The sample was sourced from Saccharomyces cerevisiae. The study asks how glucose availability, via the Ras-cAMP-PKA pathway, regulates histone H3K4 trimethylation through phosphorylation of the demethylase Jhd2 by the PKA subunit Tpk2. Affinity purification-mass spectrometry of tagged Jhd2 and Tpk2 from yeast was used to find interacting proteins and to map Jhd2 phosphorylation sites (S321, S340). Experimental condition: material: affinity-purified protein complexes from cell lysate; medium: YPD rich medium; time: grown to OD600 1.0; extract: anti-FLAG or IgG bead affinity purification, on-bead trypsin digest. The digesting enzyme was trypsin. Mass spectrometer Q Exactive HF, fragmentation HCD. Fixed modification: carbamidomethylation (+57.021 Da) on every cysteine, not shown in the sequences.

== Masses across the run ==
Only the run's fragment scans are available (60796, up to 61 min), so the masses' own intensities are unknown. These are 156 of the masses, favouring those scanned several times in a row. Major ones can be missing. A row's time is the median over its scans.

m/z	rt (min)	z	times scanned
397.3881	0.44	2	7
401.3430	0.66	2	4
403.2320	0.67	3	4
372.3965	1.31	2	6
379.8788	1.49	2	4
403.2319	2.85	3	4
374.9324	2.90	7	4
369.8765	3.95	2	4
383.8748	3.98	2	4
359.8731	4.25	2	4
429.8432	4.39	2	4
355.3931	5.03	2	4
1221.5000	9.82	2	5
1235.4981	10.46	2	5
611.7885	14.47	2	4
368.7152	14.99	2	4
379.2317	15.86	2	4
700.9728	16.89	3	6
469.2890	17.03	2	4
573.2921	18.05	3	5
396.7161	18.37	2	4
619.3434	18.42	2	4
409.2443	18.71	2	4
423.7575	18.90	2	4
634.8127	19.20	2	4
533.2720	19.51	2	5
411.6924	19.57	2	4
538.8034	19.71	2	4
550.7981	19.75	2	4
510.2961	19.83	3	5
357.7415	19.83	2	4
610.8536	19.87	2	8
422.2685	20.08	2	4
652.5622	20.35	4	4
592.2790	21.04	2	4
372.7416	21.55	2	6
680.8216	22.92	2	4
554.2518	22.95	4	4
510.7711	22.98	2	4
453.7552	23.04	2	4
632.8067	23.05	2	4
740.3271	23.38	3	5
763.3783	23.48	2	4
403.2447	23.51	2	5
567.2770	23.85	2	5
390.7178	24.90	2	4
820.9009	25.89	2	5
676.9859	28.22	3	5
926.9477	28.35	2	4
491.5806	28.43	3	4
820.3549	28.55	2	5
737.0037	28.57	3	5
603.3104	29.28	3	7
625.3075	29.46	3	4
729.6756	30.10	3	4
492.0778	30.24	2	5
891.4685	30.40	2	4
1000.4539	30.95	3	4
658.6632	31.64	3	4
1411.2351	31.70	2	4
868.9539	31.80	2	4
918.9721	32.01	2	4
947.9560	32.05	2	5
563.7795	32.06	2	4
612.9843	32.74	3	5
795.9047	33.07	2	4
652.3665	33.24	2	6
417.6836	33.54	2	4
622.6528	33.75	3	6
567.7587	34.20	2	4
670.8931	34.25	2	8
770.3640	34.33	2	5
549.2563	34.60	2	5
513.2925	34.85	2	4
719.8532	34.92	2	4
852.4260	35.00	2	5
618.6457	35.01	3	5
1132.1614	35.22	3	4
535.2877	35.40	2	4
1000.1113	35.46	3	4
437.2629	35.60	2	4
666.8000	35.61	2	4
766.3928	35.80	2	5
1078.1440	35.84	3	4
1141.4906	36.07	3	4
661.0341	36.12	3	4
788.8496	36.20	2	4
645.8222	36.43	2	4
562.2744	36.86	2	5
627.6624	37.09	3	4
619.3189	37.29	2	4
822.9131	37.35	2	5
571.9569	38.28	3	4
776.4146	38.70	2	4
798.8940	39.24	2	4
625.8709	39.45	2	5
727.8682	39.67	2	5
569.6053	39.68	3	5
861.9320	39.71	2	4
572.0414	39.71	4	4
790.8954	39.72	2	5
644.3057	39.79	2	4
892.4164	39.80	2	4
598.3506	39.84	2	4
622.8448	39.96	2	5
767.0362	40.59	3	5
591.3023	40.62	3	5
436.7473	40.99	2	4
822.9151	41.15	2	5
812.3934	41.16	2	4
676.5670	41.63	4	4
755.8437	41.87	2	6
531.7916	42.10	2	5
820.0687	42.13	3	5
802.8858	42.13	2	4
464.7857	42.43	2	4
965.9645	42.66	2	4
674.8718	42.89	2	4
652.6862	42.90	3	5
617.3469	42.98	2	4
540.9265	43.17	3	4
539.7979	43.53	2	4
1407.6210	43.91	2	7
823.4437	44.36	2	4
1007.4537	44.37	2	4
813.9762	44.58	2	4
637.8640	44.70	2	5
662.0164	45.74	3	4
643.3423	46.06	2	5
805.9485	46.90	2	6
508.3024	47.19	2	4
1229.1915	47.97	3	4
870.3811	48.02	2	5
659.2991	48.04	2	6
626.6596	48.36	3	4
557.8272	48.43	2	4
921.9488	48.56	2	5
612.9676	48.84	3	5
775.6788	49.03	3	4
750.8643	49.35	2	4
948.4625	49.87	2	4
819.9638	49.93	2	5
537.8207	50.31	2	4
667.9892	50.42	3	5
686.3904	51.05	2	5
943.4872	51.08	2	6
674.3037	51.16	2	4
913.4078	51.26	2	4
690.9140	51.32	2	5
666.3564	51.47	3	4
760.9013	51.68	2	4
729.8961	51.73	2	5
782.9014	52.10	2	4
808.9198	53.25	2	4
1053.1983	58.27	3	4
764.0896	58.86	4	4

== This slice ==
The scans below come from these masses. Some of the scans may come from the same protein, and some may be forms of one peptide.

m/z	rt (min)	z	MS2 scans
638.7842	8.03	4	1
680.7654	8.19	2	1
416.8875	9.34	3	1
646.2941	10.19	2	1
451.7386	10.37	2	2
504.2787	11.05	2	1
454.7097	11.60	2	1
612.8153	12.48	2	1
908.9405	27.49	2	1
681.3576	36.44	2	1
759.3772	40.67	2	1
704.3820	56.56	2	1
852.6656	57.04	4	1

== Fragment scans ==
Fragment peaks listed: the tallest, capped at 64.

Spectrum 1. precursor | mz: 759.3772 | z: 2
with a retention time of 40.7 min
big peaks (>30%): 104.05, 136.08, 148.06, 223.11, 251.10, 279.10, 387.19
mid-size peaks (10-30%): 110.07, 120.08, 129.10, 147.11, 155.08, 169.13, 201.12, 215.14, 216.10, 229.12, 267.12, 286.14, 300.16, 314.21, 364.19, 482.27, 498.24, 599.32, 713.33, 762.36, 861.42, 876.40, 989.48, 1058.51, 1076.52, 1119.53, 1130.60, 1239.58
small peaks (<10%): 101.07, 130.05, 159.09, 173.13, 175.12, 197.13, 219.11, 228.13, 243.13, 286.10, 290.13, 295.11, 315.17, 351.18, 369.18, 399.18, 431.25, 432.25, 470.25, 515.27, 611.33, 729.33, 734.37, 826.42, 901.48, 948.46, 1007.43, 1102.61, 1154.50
Fragment ions: y1 at 175.12; y5 at 599.32; y9 at 1119.53; b2 at 229.12; b3 at 300.16; a2 at 201.12; immonium Y at 136.08
First choice: LDAVDEYIPTPER
Reliability: 0.65
Also possible: other, 0.35
Source protein: Elongation factor Tu, mitochondrial (TUF1, P02992), if the peptide is right

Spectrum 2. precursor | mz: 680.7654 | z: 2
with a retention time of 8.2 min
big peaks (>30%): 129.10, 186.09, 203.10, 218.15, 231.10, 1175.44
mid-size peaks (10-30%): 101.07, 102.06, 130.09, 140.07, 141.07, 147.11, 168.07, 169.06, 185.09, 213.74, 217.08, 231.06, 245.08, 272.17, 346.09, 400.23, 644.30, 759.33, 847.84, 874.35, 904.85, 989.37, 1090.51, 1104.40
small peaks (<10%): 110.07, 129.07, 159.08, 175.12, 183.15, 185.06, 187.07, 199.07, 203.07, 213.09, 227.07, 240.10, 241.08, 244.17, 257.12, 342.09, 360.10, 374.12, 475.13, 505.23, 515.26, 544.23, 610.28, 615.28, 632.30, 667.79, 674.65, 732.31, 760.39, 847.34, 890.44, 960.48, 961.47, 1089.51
Fragment ions: y1 at 175.12; y2 at 272.17; y3 at 400.23; y4 at 515.26; y5 at 644.30; y6 at 759.33; y7 at 874.35; y8 at 989.37; y9 at 1104.40; y10 at 1175.44; b2 at 186.09; b3 at 257.12; b2-NH3 at 169.06; b3-NH3 at 240.10; DDE-H2O internal at 342.09; DDD internal at 346.09; DDE internal at 360.10; DDDE internal at 475.13; immonium Q at 101.07; immonium E at 102.06
First choice: GQADDDDEDQPR
Reliability: 0.99
Source protein: UBX domain-containing protein 1 (SHP1, P34223)

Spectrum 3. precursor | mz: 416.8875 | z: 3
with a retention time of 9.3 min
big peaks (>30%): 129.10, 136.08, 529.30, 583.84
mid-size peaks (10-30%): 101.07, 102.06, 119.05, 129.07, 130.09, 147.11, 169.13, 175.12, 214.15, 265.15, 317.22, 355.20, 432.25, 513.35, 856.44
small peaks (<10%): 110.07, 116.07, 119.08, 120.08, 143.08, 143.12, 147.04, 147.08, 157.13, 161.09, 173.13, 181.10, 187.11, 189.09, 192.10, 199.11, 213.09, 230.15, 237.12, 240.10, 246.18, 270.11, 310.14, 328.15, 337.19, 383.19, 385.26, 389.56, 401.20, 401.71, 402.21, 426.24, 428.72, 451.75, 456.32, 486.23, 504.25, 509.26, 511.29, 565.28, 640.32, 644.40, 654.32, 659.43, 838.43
Fragment ions: y1 at 147.11; y3 at 317.22; y4 at 432.25; y5 at 529.30; y5(2+) at 265.15; y8 at 856.44; y8(2+) at 428.72; y1-H2O at 129.10; y1-NH3 at 130.09; y6-H2O at 640.32; y8-H2O at 838.43; a2 at 237.12; PN[Deamidated]G internal at 270.11; PTE-H2O internal at 310.14; PTE internal at 328.15; PN[Deamidated]GI internal at 383.19; immonium E at 102.06; immonium Y at 136.08
First choice: YTKPTEPN[Deamidated]GIK
Reliability: 0.99
Source protein: UDP-N-acetylglucosamine pyrophosphorylase (QRI1, P43123)

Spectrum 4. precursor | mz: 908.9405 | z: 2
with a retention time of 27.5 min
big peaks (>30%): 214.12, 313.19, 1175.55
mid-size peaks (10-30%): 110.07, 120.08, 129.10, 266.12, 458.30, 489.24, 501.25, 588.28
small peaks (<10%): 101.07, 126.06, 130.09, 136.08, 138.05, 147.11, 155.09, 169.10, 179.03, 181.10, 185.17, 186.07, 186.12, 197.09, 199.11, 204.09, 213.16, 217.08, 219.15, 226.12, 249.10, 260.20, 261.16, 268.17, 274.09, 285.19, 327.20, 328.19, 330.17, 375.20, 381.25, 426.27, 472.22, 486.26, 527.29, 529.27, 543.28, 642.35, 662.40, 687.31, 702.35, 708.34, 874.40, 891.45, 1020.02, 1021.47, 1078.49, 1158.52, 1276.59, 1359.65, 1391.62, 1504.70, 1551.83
Fragment ions: y1 at 147.11; y2 at 261.16; y3 at 375.20; y4 at 489.24; y6 at 702.35; y8 at 874.40; y9 at 1021.47; y10 at 1078.49; y11 at 1175.55; y11(2+) at 588.28; y12 at 1276.59; y13 at 1391.62; y14 at 1504.70; b2 at 214.12; b3 at 313.19; b4 at 426.27; b6 at 642.35; y1-H2O at 129.10; y1-NH3 at 130.09; y4-NH3 at 472.22; y11-NH3 at 1158.52; y13-H2O(2+) at 687.31; b2-NH3 at 197.09; a2 at 186.12; a3 at 285.19; TP-H2O internal at 181.10; VI-CO internal at 185.17; TP internal at 199.11; VI internal at 213.16; DT internal at 217.08; NVI internal at 327.20; VID internal at 328.19; IDT internal at 330.17; immonium F at 120.08
First choice: VNVIDTPGFGDNVNNNK
Reliability: 0.99
Source protein: Cell division control protein 12 (CDC12, P32468)

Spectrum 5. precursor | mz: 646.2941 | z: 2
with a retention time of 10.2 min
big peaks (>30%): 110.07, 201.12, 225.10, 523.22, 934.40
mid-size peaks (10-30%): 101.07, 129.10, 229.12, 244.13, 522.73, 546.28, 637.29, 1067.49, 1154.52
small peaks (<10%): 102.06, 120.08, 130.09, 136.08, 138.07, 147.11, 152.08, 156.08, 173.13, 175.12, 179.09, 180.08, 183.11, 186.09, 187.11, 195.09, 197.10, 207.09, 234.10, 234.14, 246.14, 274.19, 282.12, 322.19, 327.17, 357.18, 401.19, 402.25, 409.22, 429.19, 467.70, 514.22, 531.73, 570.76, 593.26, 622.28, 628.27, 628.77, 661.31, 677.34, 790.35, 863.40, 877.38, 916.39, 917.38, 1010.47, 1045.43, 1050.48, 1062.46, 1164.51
Fragment ions: y2 at 244.13; y5 at 677.34; y7 at 863.40; y8 at 1010.47; y9 at 1067.49; y10 at 1154.52; b2 at 225.10; b3 at 282.12; b4 at 429.19; b2-H2O at 207.09; a2 at 197.10; a4 at 401.19; parent-H2O(2+) at 637.29; immonium Q at 101.07; immonium E at 102.06; immonium H at 110.07; immonium F at 120.08; immonium Y at 136.08
First choice: HSGFGENYRPQ
Reliability: 0.99
Source protein: Elongation factor Tu, mitochondrial (TUF1, P02992)

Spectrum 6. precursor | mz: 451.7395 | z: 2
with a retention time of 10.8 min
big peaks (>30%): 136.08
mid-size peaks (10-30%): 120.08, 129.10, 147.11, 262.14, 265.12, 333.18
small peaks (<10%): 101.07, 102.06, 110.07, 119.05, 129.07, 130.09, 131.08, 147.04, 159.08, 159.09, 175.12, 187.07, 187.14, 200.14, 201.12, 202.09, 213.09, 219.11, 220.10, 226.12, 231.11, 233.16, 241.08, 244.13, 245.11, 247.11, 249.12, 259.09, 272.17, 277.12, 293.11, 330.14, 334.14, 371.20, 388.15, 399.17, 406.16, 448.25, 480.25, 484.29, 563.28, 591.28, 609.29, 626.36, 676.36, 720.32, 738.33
Fragment ions: none made
First choice: no reliable match

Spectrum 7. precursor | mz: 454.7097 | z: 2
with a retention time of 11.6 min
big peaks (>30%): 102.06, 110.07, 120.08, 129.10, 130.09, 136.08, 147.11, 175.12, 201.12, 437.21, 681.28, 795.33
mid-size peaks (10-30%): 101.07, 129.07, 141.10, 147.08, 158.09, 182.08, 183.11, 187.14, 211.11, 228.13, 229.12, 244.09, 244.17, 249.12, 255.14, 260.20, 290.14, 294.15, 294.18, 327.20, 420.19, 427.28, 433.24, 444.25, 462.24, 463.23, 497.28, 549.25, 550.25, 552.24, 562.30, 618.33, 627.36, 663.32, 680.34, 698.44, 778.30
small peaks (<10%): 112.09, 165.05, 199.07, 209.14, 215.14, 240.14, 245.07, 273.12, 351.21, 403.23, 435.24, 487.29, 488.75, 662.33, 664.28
Fragment ions: y1 at 175.12; y2 at 290.14; y3 at 437.21; y4 at 552.24; y5 at 681.28; y6 at 795.33; b2 at 228.13; y1-NH3 at 158.09; y2-NH3 at 273.12; y6-NH3 at 778.30; b2-NH3 at 211.11; immonium E at 102.06; immonium R-NH3 at 112.09; immonium F at 120.08
First choice: LNEDFDR
Reliability: 0.99
Source protein: UDP-N-acetylglucosamine pyrophosphorylase (QRI1, P43123)

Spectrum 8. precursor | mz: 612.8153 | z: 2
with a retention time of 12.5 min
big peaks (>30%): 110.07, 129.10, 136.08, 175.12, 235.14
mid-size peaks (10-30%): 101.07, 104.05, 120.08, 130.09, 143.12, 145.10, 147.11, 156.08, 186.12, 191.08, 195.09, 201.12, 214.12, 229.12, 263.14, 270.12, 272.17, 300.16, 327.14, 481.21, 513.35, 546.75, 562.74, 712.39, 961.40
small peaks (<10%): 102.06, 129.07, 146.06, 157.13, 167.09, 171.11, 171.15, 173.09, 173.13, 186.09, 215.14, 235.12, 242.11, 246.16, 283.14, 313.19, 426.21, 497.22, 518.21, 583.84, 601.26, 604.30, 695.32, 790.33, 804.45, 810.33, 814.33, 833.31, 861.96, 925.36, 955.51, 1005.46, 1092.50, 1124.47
Fragment ions: y2 at 270.12; y3 at 327.14; y4 at 426.21; b2 at 186.12; b9 at 955.51; parent-NH3(2+) at 604.30; immonium E at 102.06; immonium H at 110.07
First choice: KGEELEIVGHN
Reliability: 0.65
Also possible: other, 0.35
Source protein: Elongation factor Tu, mitochondrial (TUF1, P02992), if the peptide is right

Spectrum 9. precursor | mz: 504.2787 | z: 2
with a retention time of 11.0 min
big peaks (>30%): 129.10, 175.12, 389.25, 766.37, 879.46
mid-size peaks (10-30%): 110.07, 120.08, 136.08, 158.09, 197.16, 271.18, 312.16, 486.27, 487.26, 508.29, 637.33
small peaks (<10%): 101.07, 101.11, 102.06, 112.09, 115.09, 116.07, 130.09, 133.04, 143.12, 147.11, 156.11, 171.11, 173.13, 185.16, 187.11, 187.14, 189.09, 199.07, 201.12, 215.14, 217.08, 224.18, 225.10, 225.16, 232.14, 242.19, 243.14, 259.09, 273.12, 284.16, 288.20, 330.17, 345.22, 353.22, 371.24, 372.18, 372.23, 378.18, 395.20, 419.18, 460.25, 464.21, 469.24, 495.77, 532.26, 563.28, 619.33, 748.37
Fragment ions: y1 at 175.12; y2 at 232.14; y3 at 395.20; y4 at 508.29; y5 at 637.33; y6 at 766.37; y7 at 879.46; b2 at 242.19; y1-NH3 at 158.09; y3-NH3 at 378.18; y6-H2O at 748.37; b2-H2O at 224.18; b2-NH3 at 225.16; b3-H2O at 353.22; a1 at 101.11; parent-NH3(2+) at 495.77; LEE internal at 372.18; immonium E at 102.06; immonium R-NH3 at 112.09; immonium Y at 136.08
First choice: KLEEIYGR
Reliability: 0.99
Source protein: Phosphopantothenoylcysteine decarboxylase subunit VHS3 (VHS3, Q08438) (or a close relative)

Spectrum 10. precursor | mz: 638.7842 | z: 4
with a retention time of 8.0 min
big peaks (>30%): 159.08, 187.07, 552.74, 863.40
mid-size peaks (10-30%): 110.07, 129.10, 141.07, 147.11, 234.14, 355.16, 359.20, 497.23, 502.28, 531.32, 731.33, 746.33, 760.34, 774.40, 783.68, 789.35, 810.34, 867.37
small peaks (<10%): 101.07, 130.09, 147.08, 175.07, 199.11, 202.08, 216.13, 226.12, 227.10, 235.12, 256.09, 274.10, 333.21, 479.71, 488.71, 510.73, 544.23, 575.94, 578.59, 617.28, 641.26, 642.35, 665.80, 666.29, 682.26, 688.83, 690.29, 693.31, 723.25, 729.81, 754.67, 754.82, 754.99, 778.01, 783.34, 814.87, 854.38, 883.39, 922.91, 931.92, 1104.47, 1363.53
Fragment ions: y1 at 147.11; y2 at 234.14; y3 at 333.21; y5 at 531.32; y7 at 774.40; y9(2+) at 502.28; y12(2+) at 688.83; y14(2+) at 814.87; y15(2+) at 863.40; y15(3+) at 575.94; y16(2+) at 931.92; y18(3+) at 693.31; y19(3+) at 731.33; y20(3+) at 760.34; y21(3+) at 789.35; b2 at 187.07; b3 at 274.10; y1-H2O at 129.10; y1-NH3 at 130.09; y2-H2O at 216.13; y6-NH3 at 642.35; b3-H2O at 256.09; a2 at 159.08; SS-CO internal at 147.08; SS internal at 175.07; PT internal at 199.11; SN internal at 202.08; QP internal at 226.12; HP internal at 235.12; PHDEED internal at 723.25; immonium Q at 101.07; immonium H at 110.07
First choice: DASSNSQHPHDEEDTKDQPTVSK
Reliability: 0.99
Source protein: Abasic site processing protein YMR114C (YMR114C, Q04471)

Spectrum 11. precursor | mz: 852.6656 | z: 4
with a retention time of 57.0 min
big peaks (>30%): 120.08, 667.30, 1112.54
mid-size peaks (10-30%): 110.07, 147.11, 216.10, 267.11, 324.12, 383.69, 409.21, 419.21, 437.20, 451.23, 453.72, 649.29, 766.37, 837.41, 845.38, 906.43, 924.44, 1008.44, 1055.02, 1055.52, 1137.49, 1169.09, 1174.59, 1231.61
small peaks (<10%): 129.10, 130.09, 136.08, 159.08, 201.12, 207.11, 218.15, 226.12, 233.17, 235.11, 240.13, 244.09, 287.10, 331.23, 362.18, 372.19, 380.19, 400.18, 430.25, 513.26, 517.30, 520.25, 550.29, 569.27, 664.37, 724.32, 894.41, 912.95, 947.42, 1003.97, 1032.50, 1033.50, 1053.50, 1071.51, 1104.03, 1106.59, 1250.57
Fragment ions: y1 at 147.11; y2 at 218.15; y3 at 331.23; b5(2+) at 240.13; b8 at 766.37; b8(2+) at 383.69; b9 at 837.41; b9(2+) at 419.21; b10 at 924.44; y1-H2O at 129.10; y1-NH3 at 130.09; y2-NH3 at 201.12; b10-H2O at 906.43; b10-H2O(2+) at 453.72; PKD[Dehydrated]G internal at 380.19; immonium F at 120.08
First choice: VPKD[Dehydrated]GEASASSFSTPTSILSNADM[Oxidation]GNNISSLLAK
Reliability: 0.20
Also possible: VPKDGEAS[Dehydrated]ASSFSTPTSILSNADM[Oxidation]GNNISSLLAK, 0.10; other, 0.70
Source protein: Phosphopantothenoylcysteine decarboxylase subunit VHS3 (VHS3, Q08438), if the peptide is right

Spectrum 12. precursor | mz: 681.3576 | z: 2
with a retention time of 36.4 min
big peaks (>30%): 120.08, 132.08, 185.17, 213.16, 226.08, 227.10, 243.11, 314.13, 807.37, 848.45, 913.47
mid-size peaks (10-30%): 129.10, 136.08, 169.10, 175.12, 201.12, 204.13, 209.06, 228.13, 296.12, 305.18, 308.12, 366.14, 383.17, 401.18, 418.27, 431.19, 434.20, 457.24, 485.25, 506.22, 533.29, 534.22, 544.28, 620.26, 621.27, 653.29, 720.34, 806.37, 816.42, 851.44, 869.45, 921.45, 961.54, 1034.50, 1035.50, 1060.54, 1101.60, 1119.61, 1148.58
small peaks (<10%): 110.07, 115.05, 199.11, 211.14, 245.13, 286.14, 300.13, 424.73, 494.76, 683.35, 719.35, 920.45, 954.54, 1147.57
Fragment ions: y2 at 204.13; y3 at 305.18; y4 at 418.27; y5 at 533.29; y8 at 848.45; y8(2+) at 424.73; y9 at 961.54; y11 at 1119.61; b2 at 243.11; b3 at 300.13; b4 at 401.18; y1-H2O at 129.10; y11-H2O at 1101.60; b2-NH3 at 226.08; b4-H2O at 383.17; PAFD internal at 431.19; PAFDL internal at 544.28; immonium F at 120.08
First choice: NQGTLPAFDLTGK
Reliability: 0.99
Source protein: UDP-N-acetylglucosamine pyrophosphorylase (QRI1, P43123)

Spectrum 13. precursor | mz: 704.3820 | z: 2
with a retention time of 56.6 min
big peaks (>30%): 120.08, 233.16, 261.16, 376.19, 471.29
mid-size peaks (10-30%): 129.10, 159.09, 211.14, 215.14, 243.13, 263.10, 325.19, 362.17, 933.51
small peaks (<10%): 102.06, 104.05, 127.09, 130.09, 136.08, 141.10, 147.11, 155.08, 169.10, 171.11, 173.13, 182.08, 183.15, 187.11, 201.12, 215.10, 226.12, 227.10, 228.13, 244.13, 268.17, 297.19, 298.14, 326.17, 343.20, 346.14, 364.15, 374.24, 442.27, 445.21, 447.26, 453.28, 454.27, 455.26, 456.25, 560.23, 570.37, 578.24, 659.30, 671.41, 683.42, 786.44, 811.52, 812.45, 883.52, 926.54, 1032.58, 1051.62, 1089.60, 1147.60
Fragment ions: y1 at 147.11; y3 at 374.24; y4 at 471.29; y5 at 570.37; y6 at 671.41; y7 at 786.44; y8 at 933.51; y9 at 1032.58; b2 at 261.16; b3 at 376.19; b10 at 1147.60; y1-H2O at 129.10; y1-NH3 at 130.09; y2-NH3 at 244.13; y4-H2O at 453.28; y4-NH3 at 454.27; a2 at 233.16; TV-CO internal at 173.13; PL-CO internal at 183.15; DV-CO internal at 187.11; TV internal at 201.12; PL internal at 211.14; DV internal at 215.10; LN internal at 228.13; FD internal at 263.10; PLN internal at 325.19; FDT-H2O internal at 346.14; FDV internal at 362.17; FDT internal at 364.15; immonium F at 120.08
First choice: IFDVFDTVPLNK
Reliability: 0.99
Source protein: UDP-N-acetylglucosamine pyrophosphorylase (QRI1, P43123)

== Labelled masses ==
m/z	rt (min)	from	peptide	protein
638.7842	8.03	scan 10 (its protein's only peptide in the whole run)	DASSNSQHPHDEEDTKDQPTVSK	YMR114C (rests on one peptide)
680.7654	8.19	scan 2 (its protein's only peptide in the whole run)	GQADDDDEDQPR	SHP1 (rests on one peptide)
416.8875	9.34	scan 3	YTKPTEPN[Deamidated]GIK	QRI1
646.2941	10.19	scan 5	HSGFGENYRPQ	TUF1
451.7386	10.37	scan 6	not assigned	-
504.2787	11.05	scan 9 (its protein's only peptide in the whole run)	KLEEIYGR	VHS3 (or a close relative) (rests on one peptide)
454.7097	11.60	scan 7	LNEDFDR	QRI1
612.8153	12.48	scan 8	KGEELEIVGHN (uncertain)	TUF1, if the peptide is right
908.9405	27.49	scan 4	VNVIDTPGFGDNVNNNK	CDC12
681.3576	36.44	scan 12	NQGTLPAFDLTGK	QRI1
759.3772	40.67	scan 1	LDAVDEYIPTPER (uncertain)	TUF1, if the peptide is right
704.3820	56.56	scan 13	IFDVFDTVPLNK	QRI1
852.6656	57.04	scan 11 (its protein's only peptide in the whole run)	VPKD[Dehydrated]GEASASSFSTPTSILSNADM[Oxidation]GNNISSLLAK (only a guess)	VHS3, if the peptide is right (rests on one peptide)

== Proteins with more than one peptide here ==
- Scans 3, 7, 12 and 13: 4 peptides of UDP-N-acetylglucosamine pyrophosphorylase (QRI1, P43123). These scans cover residues 193-205, 234-240, 367-377 and 382-393 of its 477 residues.